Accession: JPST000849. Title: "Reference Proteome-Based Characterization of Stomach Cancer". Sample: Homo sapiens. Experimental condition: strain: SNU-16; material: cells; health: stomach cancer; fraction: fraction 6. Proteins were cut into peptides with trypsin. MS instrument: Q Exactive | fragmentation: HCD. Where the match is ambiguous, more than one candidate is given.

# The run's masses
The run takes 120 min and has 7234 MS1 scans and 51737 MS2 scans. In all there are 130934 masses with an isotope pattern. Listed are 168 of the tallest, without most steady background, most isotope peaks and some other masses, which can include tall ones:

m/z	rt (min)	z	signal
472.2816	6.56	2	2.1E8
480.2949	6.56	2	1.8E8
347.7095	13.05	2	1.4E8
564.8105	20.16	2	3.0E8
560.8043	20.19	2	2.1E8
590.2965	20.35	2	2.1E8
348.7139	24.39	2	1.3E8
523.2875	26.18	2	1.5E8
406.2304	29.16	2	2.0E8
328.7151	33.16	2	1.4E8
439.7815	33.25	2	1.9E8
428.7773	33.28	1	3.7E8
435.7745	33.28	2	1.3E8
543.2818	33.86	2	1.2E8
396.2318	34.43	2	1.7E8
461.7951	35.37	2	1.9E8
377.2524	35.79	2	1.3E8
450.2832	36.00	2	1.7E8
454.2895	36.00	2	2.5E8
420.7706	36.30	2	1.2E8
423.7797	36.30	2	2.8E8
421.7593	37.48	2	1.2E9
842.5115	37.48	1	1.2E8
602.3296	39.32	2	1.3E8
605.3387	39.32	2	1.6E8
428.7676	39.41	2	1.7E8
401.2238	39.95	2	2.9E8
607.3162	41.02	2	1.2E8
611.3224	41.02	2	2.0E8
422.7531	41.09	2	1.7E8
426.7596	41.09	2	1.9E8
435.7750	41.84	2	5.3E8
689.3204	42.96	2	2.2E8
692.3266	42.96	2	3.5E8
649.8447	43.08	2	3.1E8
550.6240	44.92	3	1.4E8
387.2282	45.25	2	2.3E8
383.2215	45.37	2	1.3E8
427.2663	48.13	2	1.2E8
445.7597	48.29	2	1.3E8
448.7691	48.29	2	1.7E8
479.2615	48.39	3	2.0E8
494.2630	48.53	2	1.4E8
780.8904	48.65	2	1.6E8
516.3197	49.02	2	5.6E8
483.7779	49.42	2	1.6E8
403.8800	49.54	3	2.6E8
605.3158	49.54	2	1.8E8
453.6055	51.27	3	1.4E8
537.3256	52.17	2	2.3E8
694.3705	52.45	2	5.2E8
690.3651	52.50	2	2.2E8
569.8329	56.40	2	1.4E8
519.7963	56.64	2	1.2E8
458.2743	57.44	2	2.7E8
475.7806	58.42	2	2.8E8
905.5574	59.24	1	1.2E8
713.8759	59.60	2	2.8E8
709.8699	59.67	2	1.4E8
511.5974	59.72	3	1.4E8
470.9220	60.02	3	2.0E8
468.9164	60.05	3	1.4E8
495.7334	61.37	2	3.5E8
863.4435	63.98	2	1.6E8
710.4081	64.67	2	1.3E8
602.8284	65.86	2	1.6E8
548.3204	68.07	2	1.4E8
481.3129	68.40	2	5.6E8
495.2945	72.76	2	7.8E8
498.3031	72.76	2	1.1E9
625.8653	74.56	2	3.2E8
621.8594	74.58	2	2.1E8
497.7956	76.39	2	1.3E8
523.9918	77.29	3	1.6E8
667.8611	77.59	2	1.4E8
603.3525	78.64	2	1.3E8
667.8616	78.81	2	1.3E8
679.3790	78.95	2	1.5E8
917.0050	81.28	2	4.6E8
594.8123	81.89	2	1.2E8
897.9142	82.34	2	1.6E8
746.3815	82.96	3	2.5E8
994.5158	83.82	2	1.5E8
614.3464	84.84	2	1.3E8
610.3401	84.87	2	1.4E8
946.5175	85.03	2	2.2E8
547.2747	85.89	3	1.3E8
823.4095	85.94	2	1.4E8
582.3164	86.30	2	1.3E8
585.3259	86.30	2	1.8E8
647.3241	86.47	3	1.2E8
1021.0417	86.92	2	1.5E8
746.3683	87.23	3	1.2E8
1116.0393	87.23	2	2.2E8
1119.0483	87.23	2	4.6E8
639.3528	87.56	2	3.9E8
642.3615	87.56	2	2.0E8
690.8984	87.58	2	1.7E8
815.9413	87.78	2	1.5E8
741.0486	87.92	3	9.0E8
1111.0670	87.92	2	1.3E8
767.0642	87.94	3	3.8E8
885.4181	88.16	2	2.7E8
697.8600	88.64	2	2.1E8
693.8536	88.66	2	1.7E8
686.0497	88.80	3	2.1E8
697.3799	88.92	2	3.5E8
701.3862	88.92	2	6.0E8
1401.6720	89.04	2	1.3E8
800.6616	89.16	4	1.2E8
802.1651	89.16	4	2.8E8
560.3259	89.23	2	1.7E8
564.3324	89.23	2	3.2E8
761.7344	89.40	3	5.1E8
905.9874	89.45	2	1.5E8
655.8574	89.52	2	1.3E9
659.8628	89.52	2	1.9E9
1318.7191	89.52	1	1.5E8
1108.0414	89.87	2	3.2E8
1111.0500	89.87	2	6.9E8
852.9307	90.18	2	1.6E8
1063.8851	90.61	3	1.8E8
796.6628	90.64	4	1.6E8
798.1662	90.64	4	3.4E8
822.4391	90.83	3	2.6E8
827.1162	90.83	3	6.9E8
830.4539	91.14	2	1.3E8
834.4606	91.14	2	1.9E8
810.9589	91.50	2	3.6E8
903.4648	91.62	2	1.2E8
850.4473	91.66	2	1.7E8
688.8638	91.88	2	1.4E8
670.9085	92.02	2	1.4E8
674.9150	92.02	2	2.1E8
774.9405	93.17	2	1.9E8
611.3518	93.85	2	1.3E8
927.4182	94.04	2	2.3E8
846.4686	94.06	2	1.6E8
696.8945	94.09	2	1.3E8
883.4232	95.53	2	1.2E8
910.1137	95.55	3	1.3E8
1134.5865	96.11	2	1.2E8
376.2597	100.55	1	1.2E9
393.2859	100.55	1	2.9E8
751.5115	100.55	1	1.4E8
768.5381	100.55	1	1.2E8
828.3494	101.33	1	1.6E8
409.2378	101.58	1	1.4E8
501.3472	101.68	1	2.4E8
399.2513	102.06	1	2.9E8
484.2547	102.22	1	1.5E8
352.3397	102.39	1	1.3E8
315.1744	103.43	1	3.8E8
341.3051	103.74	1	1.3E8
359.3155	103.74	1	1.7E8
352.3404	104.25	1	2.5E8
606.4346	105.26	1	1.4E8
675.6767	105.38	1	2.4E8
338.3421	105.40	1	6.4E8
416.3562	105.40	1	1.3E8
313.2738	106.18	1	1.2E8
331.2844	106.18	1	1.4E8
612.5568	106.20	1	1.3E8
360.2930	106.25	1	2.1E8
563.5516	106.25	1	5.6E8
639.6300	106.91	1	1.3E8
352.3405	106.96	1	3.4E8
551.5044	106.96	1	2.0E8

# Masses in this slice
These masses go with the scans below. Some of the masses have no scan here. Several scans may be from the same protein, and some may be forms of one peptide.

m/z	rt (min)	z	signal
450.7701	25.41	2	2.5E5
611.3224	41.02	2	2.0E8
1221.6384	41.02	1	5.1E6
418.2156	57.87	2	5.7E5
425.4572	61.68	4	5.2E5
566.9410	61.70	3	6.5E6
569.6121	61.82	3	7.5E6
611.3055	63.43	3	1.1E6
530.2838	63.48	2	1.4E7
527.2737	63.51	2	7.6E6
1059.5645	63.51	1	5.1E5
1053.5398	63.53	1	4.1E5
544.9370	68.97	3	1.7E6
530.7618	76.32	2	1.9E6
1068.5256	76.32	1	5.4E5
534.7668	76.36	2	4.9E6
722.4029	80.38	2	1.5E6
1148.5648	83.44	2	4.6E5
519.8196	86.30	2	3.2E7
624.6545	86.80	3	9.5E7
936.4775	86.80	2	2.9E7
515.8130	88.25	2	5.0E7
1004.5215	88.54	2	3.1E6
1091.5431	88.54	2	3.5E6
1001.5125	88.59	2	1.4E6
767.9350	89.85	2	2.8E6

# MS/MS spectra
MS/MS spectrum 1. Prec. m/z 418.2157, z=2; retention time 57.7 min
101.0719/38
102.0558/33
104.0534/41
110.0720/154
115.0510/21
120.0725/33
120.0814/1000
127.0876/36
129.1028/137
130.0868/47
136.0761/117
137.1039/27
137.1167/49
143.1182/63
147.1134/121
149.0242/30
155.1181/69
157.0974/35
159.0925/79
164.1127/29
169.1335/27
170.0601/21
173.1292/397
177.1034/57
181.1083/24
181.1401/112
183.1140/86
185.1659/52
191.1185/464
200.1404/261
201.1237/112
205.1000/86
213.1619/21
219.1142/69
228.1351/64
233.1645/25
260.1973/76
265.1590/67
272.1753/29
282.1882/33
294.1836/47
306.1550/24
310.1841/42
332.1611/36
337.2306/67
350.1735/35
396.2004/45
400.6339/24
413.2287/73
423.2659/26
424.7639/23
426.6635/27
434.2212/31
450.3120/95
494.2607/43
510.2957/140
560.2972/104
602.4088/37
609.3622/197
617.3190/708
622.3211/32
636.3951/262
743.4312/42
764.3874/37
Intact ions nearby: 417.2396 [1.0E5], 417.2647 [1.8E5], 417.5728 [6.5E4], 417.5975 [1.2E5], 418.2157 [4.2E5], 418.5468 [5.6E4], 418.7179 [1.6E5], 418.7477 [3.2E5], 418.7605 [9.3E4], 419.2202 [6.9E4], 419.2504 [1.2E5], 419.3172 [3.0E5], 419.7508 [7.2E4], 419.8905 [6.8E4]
Fragment matches: y1 +R[+6.0201] at 181.1401, y2 +T at 282.1882, y3 +M at 413.2287, y4 +F at 560.2972, y5 +G at 617.3190, y6 +F at 764.3874, b2 +AF at 219.1142, y1-NH3 at 164.1127, y2-NH3 at 265.1590, y3-NH3 at 396.2004, a2 at 191.1185, int. FG-CO at 177.1034, int. FG at 205.1000, imm(M) at 104.0534, imm(F) at 120.0814
Ranked matches:
1) AFGFMTR[+6.0201] 0.99
Source protein: Pterin-4-alpha-carbinolamine dehydratase (PCBD1, P61457)

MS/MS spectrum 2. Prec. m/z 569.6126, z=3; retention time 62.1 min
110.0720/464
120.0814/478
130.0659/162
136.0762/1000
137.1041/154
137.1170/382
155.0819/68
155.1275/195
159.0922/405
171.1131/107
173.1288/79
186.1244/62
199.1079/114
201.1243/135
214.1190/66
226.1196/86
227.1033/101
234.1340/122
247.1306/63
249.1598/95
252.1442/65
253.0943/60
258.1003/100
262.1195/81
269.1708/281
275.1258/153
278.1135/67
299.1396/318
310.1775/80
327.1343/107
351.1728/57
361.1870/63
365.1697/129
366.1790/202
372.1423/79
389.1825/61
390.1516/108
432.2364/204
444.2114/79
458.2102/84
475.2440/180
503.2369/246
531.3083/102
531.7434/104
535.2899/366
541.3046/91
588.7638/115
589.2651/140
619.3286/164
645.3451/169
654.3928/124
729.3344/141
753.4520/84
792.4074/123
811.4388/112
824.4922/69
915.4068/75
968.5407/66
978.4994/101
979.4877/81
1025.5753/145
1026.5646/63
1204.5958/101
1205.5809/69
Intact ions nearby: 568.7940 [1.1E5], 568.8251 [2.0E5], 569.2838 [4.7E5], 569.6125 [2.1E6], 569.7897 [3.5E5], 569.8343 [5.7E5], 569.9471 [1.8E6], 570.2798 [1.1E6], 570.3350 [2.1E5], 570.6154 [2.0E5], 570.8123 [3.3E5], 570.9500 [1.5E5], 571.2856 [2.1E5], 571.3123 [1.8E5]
Fragment matches: y1 +K[+8.0142] at 155.1275, y2 +N at 269.1708, y3 +Y at 432.2364, y4 +V at 531.3083, y5 +N at 645.3451, y6 +F at 792.4074, y7 +W at 978.4994, y9 +PE at 1204.5958, b3 +LDH at 366.1790, b4 +H at 503.2369, b6 +PE at 729.3344, b6^2 at 365.1697, b7 +W at 915.4068, b7^2 at 458.2102, b8^2 +F at 531.7434, b9^2 +N at 588.7638, y1-H2O at 137.1170, y2-NH3 at 252.1442, a2 at 201.1243, a4 at 475.2440, int. NV-CO at 186.1244, int. PE-CO at 199.1079, int. NV at 214.1190, int. PE at 227.1033, int. HH-CO at 247.1306, int. DH at 253.0943, int. FN at 262.1195, int. HH at 275.1258, int. YN at 278.1135, int. FNV at 361.1870, int. DHH at 390.1516, imm(H) at 110.0720, imm(F) at 120.0814, imm(Y) at 136.0762, imm(W) at 159.0922, b9^2+i at 589.2651
Ranked matches:
1) LDHHPEWFNVYNK[+8.0142] 0.99
Source protein: Pterin-4-alpha-carbinolamine dehydratase (PCBD1, P61457)

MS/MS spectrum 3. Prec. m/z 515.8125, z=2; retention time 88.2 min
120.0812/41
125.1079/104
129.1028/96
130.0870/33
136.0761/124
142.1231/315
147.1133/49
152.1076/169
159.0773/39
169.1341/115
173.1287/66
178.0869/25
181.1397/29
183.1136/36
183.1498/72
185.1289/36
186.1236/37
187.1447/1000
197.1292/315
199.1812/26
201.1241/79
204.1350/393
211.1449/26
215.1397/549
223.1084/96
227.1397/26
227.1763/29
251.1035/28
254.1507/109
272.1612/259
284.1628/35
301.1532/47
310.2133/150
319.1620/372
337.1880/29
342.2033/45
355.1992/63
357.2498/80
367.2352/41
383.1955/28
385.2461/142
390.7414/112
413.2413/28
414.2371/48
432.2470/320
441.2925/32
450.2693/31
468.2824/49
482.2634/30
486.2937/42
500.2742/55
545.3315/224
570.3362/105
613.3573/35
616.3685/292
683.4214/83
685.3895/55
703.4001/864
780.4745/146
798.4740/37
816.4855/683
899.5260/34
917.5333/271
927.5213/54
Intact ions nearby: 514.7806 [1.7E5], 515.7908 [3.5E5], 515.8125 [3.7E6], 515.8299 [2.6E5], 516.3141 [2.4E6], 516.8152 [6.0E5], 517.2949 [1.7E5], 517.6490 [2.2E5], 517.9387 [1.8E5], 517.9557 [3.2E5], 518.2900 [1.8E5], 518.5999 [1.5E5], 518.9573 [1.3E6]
Fragment matches: y1 +K at 147.1133, y2 +G at 204.1350, y3 +D at 319.1620, y4 +L at 432.2470, y5 +L at 545.3315, y6 +A at 616.3685, y7 +S at 703.4001, y8 +L at 816.4855, y9 +T at 917.5333, b2 +LT at 215.1397, b5 +LSA at 486.2937, y1-H2O at 129.1028, y1-NH3 at 130.0870, y2-H2O at 186.1236, y3-H2O at 301.1532, y4-H2O at 414.2371, y7-H2O at 685.3895, y8-H2O at 798.4740, y9-H2O at 899.5260, y9-H2O^2 at 450.2693, b2-H2O at 197.1292, b3-H2O at 310.2133, b5-H2O at 468.2824, a2 at 187.1447, int. SA at 159.0773, int. LS-CO at 173.1287, int. LS-H2O at 183.1136, int. AL at 185.1289, int. LL-CO at 199.1812, int. LS at 201.1241, int. LL at 227.1763, int. LSA-H2O at 254.1507, int. LSA at 272.1612, int. LLD at 342.2033, int. LSAL at 385.2461, int. ALLD at 413.2413
Ranked matches:
1) LTLSALLDGK 0.50
2) LTLSALIDGK 0.50
Leucine and isoleucine cannot be told apart here.
Source protein: Non-selective voltage-gated ion channel VDAC1 (VDAC1, P21796) (or a close relative)

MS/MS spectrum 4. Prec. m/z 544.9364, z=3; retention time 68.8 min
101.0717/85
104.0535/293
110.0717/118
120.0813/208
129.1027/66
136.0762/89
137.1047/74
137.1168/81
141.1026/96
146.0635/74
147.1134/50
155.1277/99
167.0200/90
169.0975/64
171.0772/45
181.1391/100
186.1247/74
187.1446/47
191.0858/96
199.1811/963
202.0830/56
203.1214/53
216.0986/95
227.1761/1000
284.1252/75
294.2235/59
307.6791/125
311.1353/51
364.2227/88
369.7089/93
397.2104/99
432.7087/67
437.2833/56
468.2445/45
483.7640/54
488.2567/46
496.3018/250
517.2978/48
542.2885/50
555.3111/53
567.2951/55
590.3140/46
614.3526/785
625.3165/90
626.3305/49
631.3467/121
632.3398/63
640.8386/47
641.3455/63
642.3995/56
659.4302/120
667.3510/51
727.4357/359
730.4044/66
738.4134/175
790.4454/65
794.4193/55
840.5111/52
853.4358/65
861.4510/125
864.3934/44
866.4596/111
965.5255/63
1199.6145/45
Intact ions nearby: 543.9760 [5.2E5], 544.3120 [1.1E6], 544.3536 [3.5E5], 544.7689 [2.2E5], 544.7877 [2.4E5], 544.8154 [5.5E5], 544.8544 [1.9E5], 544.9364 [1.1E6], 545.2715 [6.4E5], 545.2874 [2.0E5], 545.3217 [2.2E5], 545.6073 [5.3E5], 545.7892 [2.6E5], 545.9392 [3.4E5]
Fragment matches: y1 +K[+8.0142] at 155.1277, y4 +FAD at 488.2567, y5 +H at 625.3165, y7 +IQ at 866.4596, y8 +V at 965.5255, y10 +SF at 1199.6145, y1-H2O at 137.1168, a2 at 191.0858, imm(Q) at 101.0717, imm(M) at 104.0535, imm(H) at 110.0717, imm(F) at 120.0813
Ranked matches:
1) MSNTSFVIQHFADK[+8.0142] 0.60
Source protein: Unconventional myosin-Vc (MYO5C, Q9NQX4), if the peptide is right

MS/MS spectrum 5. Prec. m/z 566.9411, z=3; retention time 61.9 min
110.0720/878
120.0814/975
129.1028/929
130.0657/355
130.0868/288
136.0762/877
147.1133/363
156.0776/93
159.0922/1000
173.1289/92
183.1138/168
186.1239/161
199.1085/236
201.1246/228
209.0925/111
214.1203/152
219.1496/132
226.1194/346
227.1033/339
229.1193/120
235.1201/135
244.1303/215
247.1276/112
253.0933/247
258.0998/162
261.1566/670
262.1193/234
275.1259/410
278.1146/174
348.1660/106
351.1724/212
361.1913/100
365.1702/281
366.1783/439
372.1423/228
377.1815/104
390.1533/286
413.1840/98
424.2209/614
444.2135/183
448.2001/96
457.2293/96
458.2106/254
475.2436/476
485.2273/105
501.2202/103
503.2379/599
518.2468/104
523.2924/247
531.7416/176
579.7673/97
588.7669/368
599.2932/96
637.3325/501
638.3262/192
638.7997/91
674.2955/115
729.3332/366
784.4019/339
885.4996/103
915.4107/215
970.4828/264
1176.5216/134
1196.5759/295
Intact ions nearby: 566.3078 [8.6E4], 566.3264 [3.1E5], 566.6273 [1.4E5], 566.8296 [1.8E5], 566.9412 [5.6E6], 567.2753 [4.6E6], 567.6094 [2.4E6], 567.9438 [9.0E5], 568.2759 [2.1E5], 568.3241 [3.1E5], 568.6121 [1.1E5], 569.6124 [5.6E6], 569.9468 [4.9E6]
Against scan 2, this peptide measures about 8.01 Da lighter. Recurring here: that scan's b3, b4, b6, b6^2, b7, b7^2, b8^2 and b9^2. Shifted by that mass: that scan's y1 to 147.1133, y2 to 261.1566, y3 to 424.2209, y4 to 523.2924, y5 to 637.3325.
Fragment matches: y1 +K at 147.1133, y2 +N at 261.1566, y3 +Y at 424.2209, y4 +V at 523.2924, y5 +N at 637.3325, y6 +F at 784.4019, y7 +W at 970.4828, y9 +PE at 1196.5759, b2 +LD at 229.1193, b3 +H at 366.1783, b4 +H at 503.2379, b6 +PE at 729.3332, b6^2 at 365.1702, b7 +W at 915.4107, b7^2 at 458.2106, b8^2 +F at 531.7416, b9 +N at 1176.5216, b9^2 at 588.7669, y1-H2O at 129.1028, y1-NH3 at 130.0868, y2-NH3 at 244.1303, b3-H2O at 348.1660, b4-H2O at 485.2273, b9-H2O^2 at 579.7673, a2 at 201.1246, a4 at 475.2436, int. NV-CO at 186.1239, int. PE-CO at 199.1085, int. PE-H2O at 209.0925, int. NV at 214.1203, int. PE at 227.1033, int. HP at 235.1201, int. DH at 253.0933, int. FN at 262.1193, int. HH at 275.1259, int. YN at 278.1146, int. FNV at 361.1913, int. NVY at 377.1815, int. DHH at 390.1533, int. PEW at 413.1840, int. WFN at 448.2001, int. HHPE at 501.2202, int. PEWFN at 674.2955, imm(H) at 110.0720, imm(F) at 120.0814, imm(Y) at 136.0762, imm(W) at 159.0922
Ranked matches:
1) LDHHPEWFNVYNK 0.99
Source protein: Pterin-4-alpha-carbinolamine dehydratase (PCBD1, P61457)

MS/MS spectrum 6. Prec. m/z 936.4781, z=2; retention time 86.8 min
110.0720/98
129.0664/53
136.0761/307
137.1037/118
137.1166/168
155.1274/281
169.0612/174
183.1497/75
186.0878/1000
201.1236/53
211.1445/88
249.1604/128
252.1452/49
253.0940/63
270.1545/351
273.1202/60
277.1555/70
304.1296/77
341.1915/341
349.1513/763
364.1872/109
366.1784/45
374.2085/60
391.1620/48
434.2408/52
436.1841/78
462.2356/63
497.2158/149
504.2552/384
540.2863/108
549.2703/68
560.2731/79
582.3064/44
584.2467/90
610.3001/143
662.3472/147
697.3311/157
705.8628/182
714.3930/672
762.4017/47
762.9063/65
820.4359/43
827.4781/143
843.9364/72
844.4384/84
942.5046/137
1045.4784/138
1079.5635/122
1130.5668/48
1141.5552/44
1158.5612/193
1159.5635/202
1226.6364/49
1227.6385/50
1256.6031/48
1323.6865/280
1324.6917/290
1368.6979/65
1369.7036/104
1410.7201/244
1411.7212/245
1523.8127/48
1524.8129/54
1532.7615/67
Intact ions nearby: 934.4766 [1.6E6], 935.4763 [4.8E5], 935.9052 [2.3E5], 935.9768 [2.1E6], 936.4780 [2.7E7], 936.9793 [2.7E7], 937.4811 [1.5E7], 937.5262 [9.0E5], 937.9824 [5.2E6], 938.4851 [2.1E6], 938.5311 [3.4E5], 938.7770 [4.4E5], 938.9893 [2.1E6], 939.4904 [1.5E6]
Fragment matches: y1 +K[+8.0142] at 155.1274, y2 +D at 270.1545, y3 +A at 341.1915, y4 +Y at 504.2552, y6 +PI at 714.3930, y7 +I at 827.4781, y8 +D at 942.5046, y9 +H at 1079.5635, y9^2 at 540.2863, y10 +F at 1226.6364, y11 +P at 1323.6865, y11^2 at 662.3472, y12 +S at 1410.7201, y12^2 at 705.8628, y13 +I at 1523.8127, y13^2 at 762.4017, y14^2 +Y at 843.9364, b2 +GQ at 186.0878, b3 +Y at 349.1513, b4 +I at 462.2356, b5 +S at 549.2703, b9 at 1045.4784, b10 +I at 1158.5612, b12 +PI at 1368.6979, y1-H2O at 137.1166, y2-H2O at 252.1452, b2-NH3 at 169.0612, a4 at 434.2408, a10 at 1130.5668, int. IP-CO at 183.1497, int. IS at 201.1236, int. IP at 211.1445, int. YI-CO at 249.1604, int. HD at 253.0940, int. YI at 277.1555, int. YIS at 364.1872, int. HDI at 366.1784, int. PIY at 374.2085, int. PFHD at 497.2158, int. PIYAD at 560.2731, int. PFHDI at 610.3001, imm(H) at 110.0720, imm(Y) at 136.0761, y13^2+i at 762.9063, y14^2+i at 844.4384, b10+i at 1159.5635, y10+i at 1227.6385, y11+i at 1324.6917, b12+i at 1369.7036, y12+i at 1411.7212, y13+i at 1524.8129
Ranked matches:
1) GQYISPFHDIPIYADK[+8.0142] 0.99
Source protein: Inorganic pyrophosphatase (PPA1, Q15181)

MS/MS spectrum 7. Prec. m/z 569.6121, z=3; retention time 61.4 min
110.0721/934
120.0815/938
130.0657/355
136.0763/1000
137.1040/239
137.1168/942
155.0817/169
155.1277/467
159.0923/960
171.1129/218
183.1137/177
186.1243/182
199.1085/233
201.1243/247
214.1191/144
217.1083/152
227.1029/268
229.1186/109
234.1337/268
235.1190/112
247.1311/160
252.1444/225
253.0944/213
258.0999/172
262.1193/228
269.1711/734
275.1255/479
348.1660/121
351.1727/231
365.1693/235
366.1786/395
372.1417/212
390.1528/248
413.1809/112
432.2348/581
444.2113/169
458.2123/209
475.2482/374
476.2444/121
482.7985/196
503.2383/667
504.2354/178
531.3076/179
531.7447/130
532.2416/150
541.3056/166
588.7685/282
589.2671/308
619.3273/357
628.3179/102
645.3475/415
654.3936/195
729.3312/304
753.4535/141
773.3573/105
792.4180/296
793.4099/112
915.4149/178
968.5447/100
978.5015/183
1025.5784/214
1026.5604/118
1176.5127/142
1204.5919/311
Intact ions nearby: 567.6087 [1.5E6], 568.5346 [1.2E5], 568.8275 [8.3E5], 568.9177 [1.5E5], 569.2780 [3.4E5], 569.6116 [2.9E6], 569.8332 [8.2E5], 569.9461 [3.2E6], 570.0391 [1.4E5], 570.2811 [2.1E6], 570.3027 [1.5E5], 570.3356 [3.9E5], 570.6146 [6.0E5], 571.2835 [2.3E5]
The same precursor as scan 2. The peaks in common include scan 2's y1, y2, y3, y4, y5, y6, y7 and y9.
Fragment matches: y1 +K[+8.0142] at 155.1277, y2 +N at 269.1711, y3 +Y at 432.2348, y4 +V at 531.3076, y5 +N at 645.3475, y6 +F at 792.4180, y7 +W at 978.5015, y9 +PE at 1204.5919, b2 +LD at 229.1186, b3 +H at 366.1786, b4 +H at 503.2383, b6 +PE at 729.3312, b6^2 at 365.1693, b7 +W at 915.4149, b7^2 at 458.2123, b8^2 +F at 531.7447, b9^2 +N at 588.7685, y1-H2O at 137.1168, y2-NH3 at 252.1444, y5-NH3 at 628.3179, b3-H2O at 348.1660, a2 at 201.1243, int. NV-CO at 186.1243, int. PE-CO at 199.1085, int. NV at 214.1191, int. PE at 227.1029, int. HP at 235.1190, int. HH-CO at 247.1311, int. DH at 253.0944, int. FN at 262.1193, int. HH at 275.1255, int. DHH at 390.1528, int. PEW at 413.1809, imm(H) at 110.0721, imm(F) at 120.0815, imm(Y) at 136.0763, imm(W) at 159.0923, b8^2+i at 532.2416, b9^2+i at 589.2671
Ranked matches:
1) LDHHPEWFNVYNK[+8.0142] 0.99
Source protein: Pterin-4-alpha-carbinolamine dehydratase (PCBD1, P61457)

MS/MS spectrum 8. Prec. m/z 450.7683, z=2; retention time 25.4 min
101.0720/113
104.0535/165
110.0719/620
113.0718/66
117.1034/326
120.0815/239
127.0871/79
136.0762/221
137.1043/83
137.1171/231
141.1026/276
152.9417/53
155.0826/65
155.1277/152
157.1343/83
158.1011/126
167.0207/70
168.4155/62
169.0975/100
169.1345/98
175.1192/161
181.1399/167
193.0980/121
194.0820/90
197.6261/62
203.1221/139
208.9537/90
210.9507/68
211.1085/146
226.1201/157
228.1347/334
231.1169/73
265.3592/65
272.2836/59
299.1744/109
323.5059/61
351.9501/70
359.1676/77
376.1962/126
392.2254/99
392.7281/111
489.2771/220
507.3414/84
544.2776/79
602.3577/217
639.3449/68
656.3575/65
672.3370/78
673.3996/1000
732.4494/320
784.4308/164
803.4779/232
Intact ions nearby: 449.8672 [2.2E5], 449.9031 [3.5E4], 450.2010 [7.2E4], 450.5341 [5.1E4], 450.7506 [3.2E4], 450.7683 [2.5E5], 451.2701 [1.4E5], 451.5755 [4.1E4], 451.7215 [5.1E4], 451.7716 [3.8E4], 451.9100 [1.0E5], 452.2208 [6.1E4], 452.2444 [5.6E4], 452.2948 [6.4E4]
Fragment matches: y1 +R at 175.1192, y3 +NS at 376.1962, y4 +L at 489.2771, y5 +L at 602.3577, y6 +A at 673.3996, b2 +VQ at 228.1347, b3 +A at 299.1744, y3-NH3 at 359.1676, y7-NH3 at 784.4308, y7-H2O^2 at 392.2254, b2-NH3 at 211.1085, imm(Q) at 101.0720
Ranked matches:
1) VQALLNSR 0.98
Source protein: Unconventional myosin-Vc (MYO5C, Q9NQX4)

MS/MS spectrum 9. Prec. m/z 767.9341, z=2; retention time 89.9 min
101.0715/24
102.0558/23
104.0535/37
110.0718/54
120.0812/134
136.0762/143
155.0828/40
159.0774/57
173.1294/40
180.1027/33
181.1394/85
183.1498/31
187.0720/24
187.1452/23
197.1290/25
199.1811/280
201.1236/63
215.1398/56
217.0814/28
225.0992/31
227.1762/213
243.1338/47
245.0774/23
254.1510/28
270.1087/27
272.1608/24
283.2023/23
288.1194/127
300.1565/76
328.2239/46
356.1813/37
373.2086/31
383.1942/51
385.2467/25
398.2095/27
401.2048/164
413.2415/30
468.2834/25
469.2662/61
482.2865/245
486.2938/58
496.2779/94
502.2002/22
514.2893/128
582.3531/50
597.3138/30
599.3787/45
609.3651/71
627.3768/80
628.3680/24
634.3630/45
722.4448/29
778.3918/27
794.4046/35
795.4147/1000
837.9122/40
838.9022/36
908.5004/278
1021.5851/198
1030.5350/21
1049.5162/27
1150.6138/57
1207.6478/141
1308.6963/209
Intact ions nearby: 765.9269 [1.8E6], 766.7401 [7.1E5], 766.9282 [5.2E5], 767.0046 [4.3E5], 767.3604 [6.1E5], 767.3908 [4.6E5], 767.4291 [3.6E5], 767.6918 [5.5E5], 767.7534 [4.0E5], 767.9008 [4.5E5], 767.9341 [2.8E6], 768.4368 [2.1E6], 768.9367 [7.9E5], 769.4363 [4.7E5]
Fragment matches: y1 +R[+6.0201] at 181.1394, y4 +GMI at 482.2865, y5 +D at 597.3138, y7 +PT at 795.4147, y7^2 at 398.2095, y8 +L at 908.5004, y9 +L at 1021.5851, y11 +GE at 1207.6478, y12 +T at 1308.6963, b2 +LL at 227.1762, b3 +T at 328.2239, b4 +G at 385.2467, b5 +E at 514.2893, b6 +L at 627.3768, y7-NH3 at 778.3918, b5-H2O at 496.2779, b6-H2O at 609.3651, b7-H2O at 722.4448, a2 at 199.1811, a5 at 486.2938, a6 at 599.3787, int. TG at 159.0774, int. GE at 187.0720, int. LT-CO at 187.1452, int. LT-H2O at 197.1290, int. LT at 215.1398, int. TD at 217.0814, int. EL at 243.1338, int. LTG-H2O at 254.1510, int. TGE-H2O at 270.1087, int. LTG at 272.1608, int. TGE at 288.1194, int. GEL at 300.1565, int. LTGE at 401.2048, int. GELL at 413.2415, int. PTDGM at 502.2002, imm(E) at 102.0558, imm(M) at 104.0535
Ranked matches:
1) LLTGELLPTDGMIR[+6.0201] 0.99
Source protein: ATP-binding cassette sub-family F member 2 (ABCF2, Q9UG63)

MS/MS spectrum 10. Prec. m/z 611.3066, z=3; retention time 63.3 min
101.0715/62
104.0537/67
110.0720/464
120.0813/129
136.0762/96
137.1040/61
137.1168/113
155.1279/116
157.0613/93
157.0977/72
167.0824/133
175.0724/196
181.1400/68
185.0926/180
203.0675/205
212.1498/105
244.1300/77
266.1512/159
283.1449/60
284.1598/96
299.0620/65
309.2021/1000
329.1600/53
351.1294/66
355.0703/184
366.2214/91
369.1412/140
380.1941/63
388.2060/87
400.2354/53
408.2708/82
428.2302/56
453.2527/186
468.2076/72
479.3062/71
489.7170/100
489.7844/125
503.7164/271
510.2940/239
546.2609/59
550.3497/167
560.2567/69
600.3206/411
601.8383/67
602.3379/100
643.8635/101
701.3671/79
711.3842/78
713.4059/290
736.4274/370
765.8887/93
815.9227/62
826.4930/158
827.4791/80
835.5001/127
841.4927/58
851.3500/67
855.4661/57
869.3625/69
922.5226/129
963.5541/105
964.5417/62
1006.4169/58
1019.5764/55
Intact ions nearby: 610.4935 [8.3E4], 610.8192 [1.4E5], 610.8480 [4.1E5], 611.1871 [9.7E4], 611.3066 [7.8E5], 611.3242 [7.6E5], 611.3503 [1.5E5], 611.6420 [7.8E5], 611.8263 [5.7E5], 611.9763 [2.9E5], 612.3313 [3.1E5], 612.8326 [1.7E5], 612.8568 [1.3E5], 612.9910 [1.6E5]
Fragment matches: y1 +R[+6.0201] at 181.1400, y3 +AN at 366.2214, y4 +S at 453.2527, y5 +F at 600.3206, y6 +L at 713.4059, y7 +L at 826.4930, y8 +H at 963.5541, y11^2 +HSV at 643.8635, y12^2 +D at 701.3671, y13^2 +E at 765.8887, b2 +SD at 203.0675, b8 at 869.3625, b9 +H at 1006.4169, b9^2 at 503.7164, b10^2 +L at 560.2567, b8-H2O at 851.3500, a2 at 175.0724, imm(H) at 110.0720, imm(F) at 120.0813
Ranked matches:
1) SDVEDHSVHLLFSANR[+6.0201] 0.99
Source protein: Thymidylate kinase (DTYMK, P23919)

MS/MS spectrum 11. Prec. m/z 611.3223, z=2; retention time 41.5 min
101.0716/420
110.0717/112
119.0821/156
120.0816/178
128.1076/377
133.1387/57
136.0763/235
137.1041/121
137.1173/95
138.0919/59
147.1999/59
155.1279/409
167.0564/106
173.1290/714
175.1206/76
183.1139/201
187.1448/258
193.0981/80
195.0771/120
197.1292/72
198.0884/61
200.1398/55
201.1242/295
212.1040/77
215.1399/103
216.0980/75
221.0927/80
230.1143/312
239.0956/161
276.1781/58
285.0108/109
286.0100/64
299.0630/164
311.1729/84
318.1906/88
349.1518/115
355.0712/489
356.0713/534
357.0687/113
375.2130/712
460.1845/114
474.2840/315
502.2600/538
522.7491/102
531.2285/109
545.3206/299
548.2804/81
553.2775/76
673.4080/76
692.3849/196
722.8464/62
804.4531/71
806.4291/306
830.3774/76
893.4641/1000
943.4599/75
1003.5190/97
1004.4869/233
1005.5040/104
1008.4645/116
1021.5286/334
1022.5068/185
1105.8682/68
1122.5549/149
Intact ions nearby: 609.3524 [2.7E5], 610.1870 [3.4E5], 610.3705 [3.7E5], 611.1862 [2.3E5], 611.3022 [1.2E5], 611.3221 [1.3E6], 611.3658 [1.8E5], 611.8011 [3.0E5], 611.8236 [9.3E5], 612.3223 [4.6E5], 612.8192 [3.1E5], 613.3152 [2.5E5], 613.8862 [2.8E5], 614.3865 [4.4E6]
Fragment matches: y1 +K[+8.0142] at 155.1279, y2 +Y at 318.1906, y3 +G at 375.2130, y4 +V at 474.2840, y5 +A at 545.3206, y6 +F at 692.3849, y7 +N at 806.4291, y8 +S at 893.4641, y9 +Q at 1021.5286, y10 +T at 1122.5549, b2 +VT at 201.1242, y1-H2O at 137.1173, y9-H2O at 1003.5190, y9-NH3 at 1004.4869, y9-H2O^2 at 502.2600, y10-NH3^2 at 553.2775, b2-H2O at 183.1139, b3-H2O at 311.1729, a2 at 173.1290, int. GY-CO at 193.0981, int. QS-H2O at 198.0884, int. TQ-H2O at 212.1040, int. QS at 216.0980, int. GY at 221.0927, int. TQ at 230.1143, int. SNF at 349.1518, imm(Q) at 101.0716, imm(F) at 120.0816, imm(Y) at 136.0763
Ranked matches:
1) VTQSNFAVGYK[+8.0142] 0.99
Source protein: Non-selective voltage-gated ion channel VDAC1 (VDAC1, P21796)

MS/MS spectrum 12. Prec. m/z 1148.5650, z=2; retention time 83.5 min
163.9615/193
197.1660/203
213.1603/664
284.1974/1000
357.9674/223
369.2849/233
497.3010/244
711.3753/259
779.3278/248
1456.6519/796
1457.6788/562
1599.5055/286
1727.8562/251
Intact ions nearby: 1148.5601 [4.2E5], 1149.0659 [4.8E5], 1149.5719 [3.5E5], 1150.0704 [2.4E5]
Fragment matches: y6 at 711.3753, y13 at 1456.6519, b2 +VI at 213.1603, b3 +A at 284.1974
Ranked matches:
1) VIAINVDDPDAANYNDINDVK[+8.0142] 0.60
Source protein: Inorganic pyrophosphatase (PPA1, Q15181), if the peptide is right

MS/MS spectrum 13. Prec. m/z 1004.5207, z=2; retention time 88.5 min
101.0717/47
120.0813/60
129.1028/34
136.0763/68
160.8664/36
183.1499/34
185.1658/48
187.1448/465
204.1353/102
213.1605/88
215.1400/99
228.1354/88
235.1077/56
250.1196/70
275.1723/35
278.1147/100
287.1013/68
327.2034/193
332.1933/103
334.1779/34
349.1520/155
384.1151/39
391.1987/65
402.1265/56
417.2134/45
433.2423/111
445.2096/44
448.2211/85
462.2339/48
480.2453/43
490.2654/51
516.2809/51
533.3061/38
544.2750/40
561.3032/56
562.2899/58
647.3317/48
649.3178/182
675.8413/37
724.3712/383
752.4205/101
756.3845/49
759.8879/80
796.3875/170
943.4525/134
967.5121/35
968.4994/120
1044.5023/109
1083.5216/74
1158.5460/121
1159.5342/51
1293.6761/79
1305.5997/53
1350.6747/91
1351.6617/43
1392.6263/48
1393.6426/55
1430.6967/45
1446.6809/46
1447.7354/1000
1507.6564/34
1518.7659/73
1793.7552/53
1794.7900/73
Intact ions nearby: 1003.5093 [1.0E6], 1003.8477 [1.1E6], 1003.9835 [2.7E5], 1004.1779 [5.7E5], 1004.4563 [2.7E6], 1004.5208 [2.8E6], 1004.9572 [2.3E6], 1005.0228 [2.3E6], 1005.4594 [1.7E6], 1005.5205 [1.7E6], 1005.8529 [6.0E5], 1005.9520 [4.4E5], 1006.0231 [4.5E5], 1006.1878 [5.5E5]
Fragment matches: y6 at 752.4205, y8 +TD at 968.4994, y9 +D at 1083.5216, y11^2 +PL at 647.3317, y12 +G at 1350.6747, y12^2 at 675.8413, y13 +P at 1447.7354, y13^2 at 724.3712, y14 +A at 1518.7659, y14^2 at 759.8879, b2 +VL at 213.1605, b3 +N at 327.2034, b4 +Y at 490.2654, b5 +A at 561.3032, y13-NH3 at 1430.6967, b5-NH3 at 544.2750, a2 at 185.1658, a5 at 533.3061, int. LN at 228.1354, int. YA at 235.1077, int. NY-CO at 250.1196, int. NY at 278.1147, int. NYA at 349.1520, int. LNY at 391.1987, int. LNYA at 462.2339, int. PGPLD at 480.2453, imm(Q) at 101.0717, imm(Y) at 136.0763
Ranked matches:
1) VLNYAPGPLDTDMQQLAR[+6.0201] 0.99
Source protein: Sepiapterin reductase (SPR, P35270)

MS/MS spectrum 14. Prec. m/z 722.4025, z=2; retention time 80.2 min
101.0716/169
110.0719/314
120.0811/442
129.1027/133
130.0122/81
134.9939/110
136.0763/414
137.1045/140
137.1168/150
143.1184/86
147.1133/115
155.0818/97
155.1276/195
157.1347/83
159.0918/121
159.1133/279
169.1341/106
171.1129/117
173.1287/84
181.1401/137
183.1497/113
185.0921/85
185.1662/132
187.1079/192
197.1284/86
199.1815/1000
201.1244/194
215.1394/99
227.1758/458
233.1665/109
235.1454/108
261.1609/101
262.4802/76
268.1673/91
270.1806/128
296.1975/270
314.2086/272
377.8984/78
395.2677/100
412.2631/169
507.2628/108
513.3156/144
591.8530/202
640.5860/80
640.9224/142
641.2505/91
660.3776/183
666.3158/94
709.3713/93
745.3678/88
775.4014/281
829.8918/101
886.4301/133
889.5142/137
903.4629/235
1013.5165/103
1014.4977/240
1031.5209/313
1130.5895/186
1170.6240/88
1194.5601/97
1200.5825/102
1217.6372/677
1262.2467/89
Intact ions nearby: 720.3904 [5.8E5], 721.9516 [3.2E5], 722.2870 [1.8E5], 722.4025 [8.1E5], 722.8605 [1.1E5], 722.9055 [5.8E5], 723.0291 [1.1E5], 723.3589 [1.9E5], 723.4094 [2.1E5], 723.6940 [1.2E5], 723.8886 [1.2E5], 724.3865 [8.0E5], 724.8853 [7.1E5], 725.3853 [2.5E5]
Fragment matches: y1 +K[+8.0142] at 155.1276, y4 +SGL at 412.2631, y5 +T at 513.3156, y6 +F at 660.3776, y7 +D at 775.4014, y8 +Q at 903.4629, y9 +Q at 1031.5209, y10 +V at 1130.5895, y11 +S at 1217.6372, b2 +LL at 227.1758, b3 +S at 314.2086, y1-H2O at 137.1168, y8-NH3 at 886.4301, y9-H2O at 1013.5165, y9-NH3 at 1014.4977, y9-H2O^2 at 507.2628, y11-NH3 at 1200.5825, b3-H2O at 296.1975, b4-H2O at 395.2677, a2 at 199.1815, int. GL-CO at 143.1184, int. SV-CO at 159.1133, int. GL at 171.1129, int. LS-CO at 173.1287, int. SV at 187.1079, int. LS at 201.1244, imm(Q) at 101.0716, imm(F) at 120.0811
Ranked matches:
1) LLSVQQDFTSGLK[+8.0142] 0.99
Source protein: Dysbindin (DTNBP1, Q96EV8)

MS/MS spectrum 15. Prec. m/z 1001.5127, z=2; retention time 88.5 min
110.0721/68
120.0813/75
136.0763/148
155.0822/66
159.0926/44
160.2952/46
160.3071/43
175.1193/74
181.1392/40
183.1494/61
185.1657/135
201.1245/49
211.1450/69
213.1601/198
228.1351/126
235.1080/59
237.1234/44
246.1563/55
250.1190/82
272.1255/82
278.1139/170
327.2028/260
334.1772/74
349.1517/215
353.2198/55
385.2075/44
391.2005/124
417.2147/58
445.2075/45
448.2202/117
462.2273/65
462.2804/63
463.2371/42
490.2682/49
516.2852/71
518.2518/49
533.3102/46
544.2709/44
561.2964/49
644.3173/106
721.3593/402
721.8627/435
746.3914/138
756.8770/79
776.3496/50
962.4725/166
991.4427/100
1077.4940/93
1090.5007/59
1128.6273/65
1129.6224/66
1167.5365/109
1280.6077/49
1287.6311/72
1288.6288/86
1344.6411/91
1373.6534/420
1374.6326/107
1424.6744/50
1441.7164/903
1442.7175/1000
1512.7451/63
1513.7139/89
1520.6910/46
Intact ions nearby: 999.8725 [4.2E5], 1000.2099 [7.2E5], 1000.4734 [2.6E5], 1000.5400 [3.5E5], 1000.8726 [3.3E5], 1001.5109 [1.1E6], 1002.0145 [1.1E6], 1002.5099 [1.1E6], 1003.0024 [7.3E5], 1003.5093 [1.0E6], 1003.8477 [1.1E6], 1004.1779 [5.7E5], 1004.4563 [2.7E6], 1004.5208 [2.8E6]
Relative to scan 13, this peptide measures about 6.02 Da lighter. Shared peaks include that scan's b2, b3, b4 and b5. Moved by the same mass, divided by the ion's charge: that scan's y6 to 746.3914, y8 to 962.4725, y9 to 1077.4940, y11^2 to 644.3173, y12 to 1344.6411.
Fragment matches: y1 +R at 175.1193, y2 +A at 246.1563, y6 at 746.3914, y8 +TD at 962.4725, y9 +D at 1077.4940, y11 +PL at 1287.6311, y11^2 at 644.3173, y12 +G at 1344.6411, y13 +P at 1441.7164, y13^2 at 721.3593, y14 +A at 1512.7451, y14^2 at 756.8770, b2 +VL at 213.1601, b3 +N at 327.2028, b4 +Y at 490.2682, b5 +A at 561.2964, y13-NH3 at 1424.6744, b5-NH3 at 544.2709, a2 at 185.1657, a5 at 533.3102, int. NYA at 349.1517, int. LNY at 391.2005, imm(Y) at 136.0763, y13^2+i at 721.8627, y11+i at 1288.6288, y13+i at 1442.7175
Ranked matches:
1) VLNYAPGPLDTDMQQLAR 0.99
Source protein: Sepiapterin reductase (SPR, P35270)

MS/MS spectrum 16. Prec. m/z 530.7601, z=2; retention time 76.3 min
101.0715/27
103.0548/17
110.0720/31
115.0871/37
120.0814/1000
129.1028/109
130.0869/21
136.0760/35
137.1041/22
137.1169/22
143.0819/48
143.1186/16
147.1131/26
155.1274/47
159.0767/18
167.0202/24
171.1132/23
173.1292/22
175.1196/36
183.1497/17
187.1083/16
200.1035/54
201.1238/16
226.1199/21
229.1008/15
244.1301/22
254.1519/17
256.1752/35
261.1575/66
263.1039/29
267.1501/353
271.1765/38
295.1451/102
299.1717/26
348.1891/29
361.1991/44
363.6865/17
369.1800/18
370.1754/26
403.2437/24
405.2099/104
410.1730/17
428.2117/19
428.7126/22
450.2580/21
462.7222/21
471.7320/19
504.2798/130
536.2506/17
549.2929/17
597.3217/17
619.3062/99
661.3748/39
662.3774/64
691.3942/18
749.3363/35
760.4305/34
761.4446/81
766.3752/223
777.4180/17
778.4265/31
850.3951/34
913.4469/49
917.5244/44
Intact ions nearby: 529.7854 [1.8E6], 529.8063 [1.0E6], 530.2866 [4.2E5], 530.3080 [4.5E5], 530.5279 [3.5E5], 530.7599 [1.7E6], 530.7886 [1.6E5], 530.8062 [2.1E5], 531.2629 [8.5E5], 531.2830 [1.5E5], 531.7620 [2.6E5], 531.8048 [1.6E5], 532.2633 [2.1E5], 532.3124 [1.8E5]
Fragment matches: y1 +K at 147.1131, y2 +N at 261.1575, y3 +S at 348.1891, y4 +G at 405.2099, y5 +V at 504.2798, y6 +D at 619.3062, y7 +F at 766.3752, y8 +F at 913.4469, b2 +FF at 295.1451, y1-H2O at 129.1028, y1-NH3 at 130.0869, y2-NH3 at 244.1301, a2 at 267.1501, int. FD at 263.1039, int. FFD at 410.1730, imm(F) at 120.0814
Ranked matches:
1) FFFDVGSNK 0.99
Source protein: Transcriptional activator protein Pur-alpha (PURA, Q00577)

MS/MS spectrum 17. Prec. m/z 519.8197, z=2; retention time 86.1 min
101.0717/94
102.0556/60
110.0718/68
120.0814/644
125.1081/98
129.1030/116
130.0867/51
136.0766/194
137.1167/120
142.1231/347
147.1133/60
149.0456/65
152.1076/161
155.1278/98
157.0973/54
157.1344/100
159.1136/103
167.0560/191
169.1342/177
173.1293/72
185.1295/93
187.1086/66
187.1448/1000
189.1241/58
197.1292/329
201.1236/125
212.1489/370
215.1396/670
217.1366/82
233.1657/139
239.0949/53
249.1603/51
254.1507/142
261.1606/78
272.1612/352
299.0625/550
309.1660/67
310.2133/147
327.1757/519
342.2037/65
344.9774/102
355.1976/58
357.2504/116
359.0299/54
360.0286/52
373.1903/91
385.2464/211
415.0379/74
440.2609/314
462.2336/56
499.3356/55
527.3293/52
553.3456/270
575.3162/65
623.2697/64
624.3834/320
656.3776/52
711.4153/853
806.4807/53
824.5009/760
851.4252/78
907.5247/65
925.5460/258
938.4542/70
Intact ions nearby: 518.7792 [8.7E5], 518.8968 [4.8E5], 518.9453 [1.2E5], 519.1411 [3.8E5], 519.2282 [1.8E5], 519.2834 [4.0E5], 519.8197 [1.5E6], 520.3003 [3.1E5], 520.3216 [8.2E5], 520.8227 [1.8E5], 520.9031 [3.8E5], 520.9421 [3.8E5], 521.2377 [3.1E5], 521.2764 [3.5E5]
Fragment matches: y1 +K[+8.0142] at 155.1278, y2 +G at 212.1489, y3 +D at 327.1757, y4 +L at 440.2609, y5 +L at 553.3456, y6 +A at 624.3834, y7 +S at 711.4153, y8 +L at 824.5009, y9 +T at 925.5460, b2 +LT at 215.1396, y1-H2O at 137.1167, y3-H2O at 309.1660, b2-H2O at 197.1292, b3-H2O at 310.2133, a2 at 187.1448, int. AL-CO at 157.1344, int. LS-CO at 173.1293, int. AL at 185.1295, int. LS at 201.1236, int. LSA-H2O at 254.1507, int. LSA at 272.1612, int. LLD at 342.2037, int. LSAL at 385.2464
Ranked matches:
1) LTLSALLDGK[+8.0142] 0.50
2) LTLSALIDGK[+8.0142] 0.50
Leucine and isoleucine cannot be told apart here.
Source protein: Non-selective voltage-gated ion channel VDAC1 (VDAC1, P21796) (or a close relative)

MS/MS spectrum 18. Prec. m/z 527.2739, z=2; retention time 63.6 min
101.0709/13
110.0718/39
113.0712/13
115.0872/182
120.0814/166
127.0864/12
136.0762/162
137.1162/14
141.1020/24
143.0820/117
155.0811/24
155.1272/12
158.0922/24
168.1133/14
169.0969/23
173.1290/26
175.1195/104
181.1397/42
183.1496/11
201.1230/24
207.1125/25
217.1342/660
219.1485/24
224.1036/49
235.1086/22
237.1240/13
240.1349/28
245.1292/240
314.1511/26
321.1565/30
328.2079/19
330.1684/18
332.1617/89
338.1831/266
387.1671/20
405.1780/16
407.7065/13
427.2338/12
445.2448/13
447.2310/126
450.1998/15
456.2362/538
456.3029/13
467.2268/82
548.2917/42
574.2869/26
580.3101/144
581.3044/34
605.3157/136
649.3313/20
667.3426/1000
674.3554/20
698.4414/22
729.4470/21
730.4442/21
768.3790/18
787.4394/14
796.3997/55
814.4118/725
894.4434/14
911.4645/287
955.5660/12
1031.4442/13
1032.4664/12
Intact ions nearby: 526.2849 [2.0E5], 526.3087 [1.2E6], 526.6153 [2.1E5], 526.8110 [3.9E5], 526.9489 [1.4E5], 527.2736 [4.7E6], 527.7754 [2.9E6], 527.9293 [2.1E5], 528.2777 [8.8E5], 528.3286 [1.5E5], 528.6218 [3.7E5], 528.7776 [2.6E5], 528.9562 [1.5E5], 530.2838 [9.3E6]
Fragment matches: y1 +R at 175.1195, y2 +Y at 338.1831, y3 +E at 467.2268, y4 +L at 580.3101, y5 +S at 667.3426, y6 +F at 814.4118, y6^2 at 407.7065, y7 +P at 911.4645, y7^2 at 456.2362, b2 +AA at 143.0820, b3 +P at 240.1349, y1-NH3 at 158.0922, y2-NH3 at 321.1565, y3-NH3 at 450.1998, y5-H2O at 649.3313, y6-H2O at 796.3997, y7-NH3 at 894.4434, y7-H2O^2 at 447.2310, a2 at 115.0872, int. AP-CO at 141.1020, int. AP at 169.0969, int. SL-CO at 173.1290, int. SL at 201.1230, int. FS-CO at 207.1125, int. PF-CO at 217.1342, int. FS at 235.1086, int. PF at 245.1292, int. PFS-H2O at 314.1511, int. SLE at 330.1684, int. PFS at 332.1617, int. PFSL at 445.2448, int. PFSLE at 574.2869, imm(F) at 120.0814, imm(Y) at 136.0762
Ranked matches:
1) AAPFSLEYR 0.99
Source protein: Inorganic pyrophosphatase (PPA1, Q15181)

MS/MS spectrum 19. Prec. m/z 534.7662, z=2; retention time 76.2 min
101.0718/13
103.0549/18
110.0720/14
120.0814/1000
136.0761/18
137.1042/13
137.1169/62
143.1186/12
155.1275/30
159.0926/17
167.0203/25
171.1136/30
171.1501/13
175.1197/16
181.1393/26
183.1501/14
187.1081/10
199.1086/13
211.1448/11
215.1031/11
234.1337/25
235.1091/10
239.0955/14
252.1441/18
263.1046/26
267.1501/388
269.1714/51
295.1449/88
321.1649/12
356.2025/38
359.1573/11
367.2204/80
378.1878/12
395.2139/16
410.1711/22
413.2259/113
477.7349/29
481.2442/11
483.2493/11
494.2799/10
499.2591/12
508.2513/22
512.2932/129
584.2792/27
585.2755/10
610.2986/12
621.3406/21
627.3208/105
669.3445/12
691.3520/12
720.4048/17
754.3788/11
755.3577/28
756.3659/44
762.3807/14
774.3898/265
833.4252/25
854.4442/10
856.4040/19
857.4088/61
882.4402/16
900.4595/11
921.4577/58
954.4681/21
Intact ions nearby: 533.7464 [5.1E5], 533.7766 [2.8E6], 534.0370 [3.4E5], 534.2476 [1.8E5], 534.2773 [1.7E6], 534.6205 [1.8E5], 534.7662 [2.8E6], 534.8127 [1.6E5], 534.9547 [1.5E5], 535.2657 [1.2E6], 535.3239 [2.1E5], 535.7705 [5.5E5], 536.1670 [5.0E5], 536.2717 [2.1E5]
Relative to scan 16, the neutral mass is about 8.01 Da heavier. Recurring here: that scan's b2. Shifted by that mass: scan 16's y1 to 155.1275, y2 to 269.1714, y3 to 356.2025, y4 to 413.2259, y5 to 512.2932.
Fragment matches: y1 +K[+8.0142] at 155.1275, y2 +N at 269.1714, y3 +S at 356.2025, y4 +G at 413.2259, y5 +V at 512.2932, y6 +D at 627.3208, y7 +F at 774.3898, y8 +F at 921.4577, b2 +FF at 295.1449, y1-H2O at 137.1169, y2-NH3 at 252.1441, y4-H2O at 395.2139, y5-H2O at 494.2799, y6-NH3 at 610.2986, a2 at 267.1501, int. DV-CO at 187.1081, int. DV at 215.1031, int. FD-CO at 235.1091, int. FD at 263.1046, int. DVGS at 359.1573, int. FFD at 410.1711, imm(F) at 120.0814
Ranked matches:
1) FFFDVGSNK[+8.0142] 0.99
Source protein: Transcriptional activator protein Pur-alpha (PURA, Q00577)

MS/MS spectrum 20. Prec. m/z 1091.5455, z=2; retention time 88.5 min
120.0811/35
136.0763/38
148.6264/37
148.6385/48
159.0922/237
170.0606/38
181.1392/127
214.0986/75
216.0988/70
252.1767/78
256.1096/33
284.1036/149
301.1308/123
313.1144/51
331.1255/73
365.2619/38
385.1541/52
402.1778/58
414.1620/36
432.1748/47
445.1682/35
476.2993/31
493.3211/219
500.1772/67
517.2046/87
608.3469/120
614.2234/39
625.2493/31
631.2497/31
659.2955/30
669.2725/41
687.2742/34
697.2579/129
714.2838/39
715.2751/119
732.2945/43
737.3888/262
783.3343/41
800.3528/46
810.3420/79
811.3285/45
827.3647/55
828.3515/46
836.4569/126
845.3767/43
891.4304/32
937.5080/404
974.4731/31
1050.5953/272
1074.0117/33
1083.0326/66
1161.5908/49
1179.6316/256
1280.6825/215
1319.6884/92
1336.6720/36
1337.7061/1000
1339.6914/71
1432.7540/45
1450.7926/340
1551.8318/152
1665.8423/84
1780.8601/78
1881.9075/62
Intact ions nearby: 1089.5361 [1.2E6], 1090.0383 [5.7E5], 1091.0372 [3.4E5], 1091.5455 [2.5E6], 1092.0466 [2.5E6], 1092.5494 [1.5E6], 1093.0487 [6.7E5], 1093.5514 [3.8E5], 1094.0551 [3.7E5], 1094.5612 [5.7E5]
Fragment matches: y1 +R[+6.0201] at 181.1392, y2 +A at 252.1767, y3 +L at 365.2619, y4 +Q at 493.3211, y5 +D at 608.3469, y6 +E at 737.3888, y7 +V at 836.4569, y8 +T at 937.5080, y9 +I at 1050.5953, y10 +E at 1179.6316, y11 +T at 1280.6825, y12 +G at 1337.7061, y13 +L at 1450.7926, y14 +T at 1551.8318, b2 +WN at 301.1308, b3 +T at 402.1778, b4 +D at 517.2046, b5 +N at 631.2497, b6 +T at 732.2945, b7 +L at 845.3767, y4-NH3 at 476.2993, y12-H2O at 1319.6884, b2-NH3 at 284.1036, b3-NH3 at 385.1541, b4-NH3 at 500.1772, b5-NH3 at 614.2234, b6-H2O at 714.2838, b6-NH3 at 715.2751, b7-H2O at 827.3647, b7-NH3 at 828.3515, precursor-NH3^2 at 1083.0326, int. NT at 216.0988, int. NTD-H2O at 313.1144, int. NTD at 331.1255, int. TDNT at 432.1748, int. NTDN at 445.1682, imm(W) at 159.0922
Ranked matches:
1) WNTDNTLGTEITVEDQLAR[+6.0201] 0.99
Source protein: Non-selective voltage-gated ion channel VDAC1 (VDAC1, P21796)

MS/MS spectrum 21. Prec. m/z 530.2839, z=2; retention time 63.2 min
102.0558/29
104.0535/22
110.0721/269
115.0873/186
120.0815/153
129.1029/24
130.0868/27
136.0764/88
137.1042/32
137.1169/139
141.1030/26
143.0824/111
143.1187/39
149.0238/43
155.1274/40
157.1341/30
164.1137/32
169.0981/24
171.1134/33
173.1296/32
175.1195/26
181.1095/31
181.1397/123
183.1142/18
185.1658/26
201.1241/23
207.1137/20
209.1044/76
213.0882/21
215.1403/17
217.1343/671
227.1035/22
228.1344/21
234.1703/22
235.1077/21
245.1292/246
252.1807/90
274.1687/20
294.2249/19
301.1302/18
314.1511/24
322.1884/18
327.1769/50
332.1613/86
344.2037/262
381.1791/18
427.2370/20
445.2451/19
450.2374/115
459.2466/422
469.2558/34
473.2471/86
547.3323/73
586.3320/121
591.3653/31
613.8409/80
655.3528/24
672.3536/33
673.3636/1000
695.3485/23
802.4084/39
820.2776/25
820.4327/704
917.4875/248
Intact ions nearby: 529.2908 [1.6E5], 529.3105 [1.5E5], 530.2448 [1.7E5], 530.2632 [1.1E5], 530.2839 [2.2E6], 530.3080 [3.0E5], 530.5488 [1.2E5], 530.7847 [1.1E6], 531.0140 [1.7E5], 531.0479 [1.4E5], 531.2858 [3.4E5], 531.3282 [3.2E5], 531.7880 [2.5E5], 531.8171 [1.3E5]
Compared with scan 18, the neutral mass is about 6.02 Da heavier. Shared peaks include that scan's b2. Moved by the same mass: scan 18's y1 to 181.1397, y2 to 344.2037, y3 to 473.2471, y4 to 586.3320, y5 to 673.3636.
Fragment matches: y1 +R[+6.0201] at 181.1397, y2 +Y at 344.2037, y3 +E at 473.2471, y4 +L at 586.3320, y5 +S at 673.3636, y6 +F at 820.4327, y7 +P at 917.4875, y7^2 at 459.2466, b2 +AA at 143.0824, y1-NH3 at 164.1137, y2-NH3 at 327.1769, y5-H2O at 655.3528, y7-H2O^2 at 450.2374, a2 at 115.0873, int. AP-CO at 141.1030, int. AP at 169.0981, int. SL-CO at 173.1296, int. SL-H2O at 183.1142, int. SL at 201.1241, int. FS-CO at 207.1137, int. PF-CO at 217.1343, int. FS at 235.1077, int. PF at 245.1292, int. PFS-H2O at 314.1511, int. PFS at 332.1613, int. PFSL at 445.2451, imm(E) at 102.0558, imm(F) at 120.0815, imm(Y) at 136.0764
Ranked matches:
1) AAPFSLEYR[+6.0201] 0.99
Source protein: Inorganic pyrophosphatase (PPA1, Q15181)

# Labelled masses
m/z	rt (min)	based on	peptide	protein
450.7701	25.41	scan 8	VQALLNSR	MYO5C
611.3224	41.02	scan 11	VTQSNFAVGYK[+8.0142]	VDAC1
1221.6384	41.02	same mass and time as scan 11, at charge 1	VTQSNFAVGYK[+8.0142]	VDAC1
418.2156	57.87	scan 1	AFGFMTR[+6.0201]	PCBD1
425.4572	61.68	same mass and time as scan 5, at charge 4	LDHHPEWFNVYNK	PCBD1
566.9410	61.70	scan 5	LDHHPEWFNVYNK	PCBD1
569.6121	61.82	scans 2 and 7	LDHHPEWFNVYNK[+8.0142]	PCBD1
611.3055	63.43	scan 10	SDVEDHSVHLLFSANR[+6.0201]	DTYMK
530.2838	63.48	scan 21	AAPFSLEYR[+6.0201]	PPA1
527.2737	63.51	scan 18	AAPFSLEYR	PPA1
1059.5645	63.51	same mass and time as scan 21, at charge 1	AAPFSLEYR[+6.0201]	PPA1
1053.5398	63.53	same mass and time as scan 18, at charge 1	AAPFSLEYR	PPA1
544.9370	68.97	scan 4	MSNTSFVIQHFADK[+8.0142] (uncertain)	MYO5C, if the peptide is right
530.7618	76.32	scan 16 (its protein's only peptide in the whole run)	FFFDVGSNK	PURA (rests on one peptide)
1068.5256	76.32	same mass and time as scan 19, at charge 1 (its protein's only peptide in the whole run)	FFFDVGSNK[+8.0142]	PURA (rests on one peptide)
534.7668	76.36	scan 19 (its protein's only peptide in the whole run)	FFFDVGSNK[+8.0142]	PURA (rests on one peptide)
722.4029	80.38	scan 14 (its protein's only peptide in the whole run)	LLSVQQDFTSGLK[+8.0142]	DTNBP1 (rests on one peptide)
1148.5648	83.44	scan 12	VIAINVDDPDAANYNDINDVK[+8.0142] (uncertain)	PPA1, if the peptide is right
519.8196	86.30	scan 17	LTLSALLDGK[+8.0142] (I or L uncertain)	VDAC1 (or a close relative)
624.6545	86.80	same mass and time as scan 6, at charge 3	GQYISPFHDIPIYADK[+8.0142]	PPA1
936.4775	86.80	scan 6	GQYISPFHDIPIYADK[+8.0142]	PPA1
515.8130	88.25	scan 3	LTLSALLDGK (I or L uncertain)	VDAC1 (or a close relative)
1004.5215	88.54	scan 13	VLNYAPGPLDTDMQQLAR[+6.0201]	SPR
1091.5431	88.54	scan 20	WNTDNTLGTEITVEDQLAR[+6.0201]	VDAC1
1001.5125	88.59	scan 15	VLNYAPGPLDTDMQQLAR	SPR
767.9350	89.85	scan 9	LLTGELLPTDGMIR[+6.0201]	ABCF2

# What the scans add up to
- Scans 1, 2, 5 and 7: 2 peptides of Pterin-4-alpha-carbinolamine dehydratase (PCBD1, P61457). These scans cover residues 46-52 and 60-72 of its 104 residues.
- Scans 3, 11, 17 and 20: 3 peptides of Non-selective voltage-gated ion channel VDAC1 (VDAC1, P21796). These scans cover residues 75-93, 164-174 and 257-266 of its 283 residues. 1 of the peptides could also come from a close relative.
- Scans 6, 18 and 21: 2 peptides of Inorganic pyrophosphatase (PPA1, Q15181). These scans cover residues 10-18 and 26-41 of its 289 residues. Scan 12 may belong here too.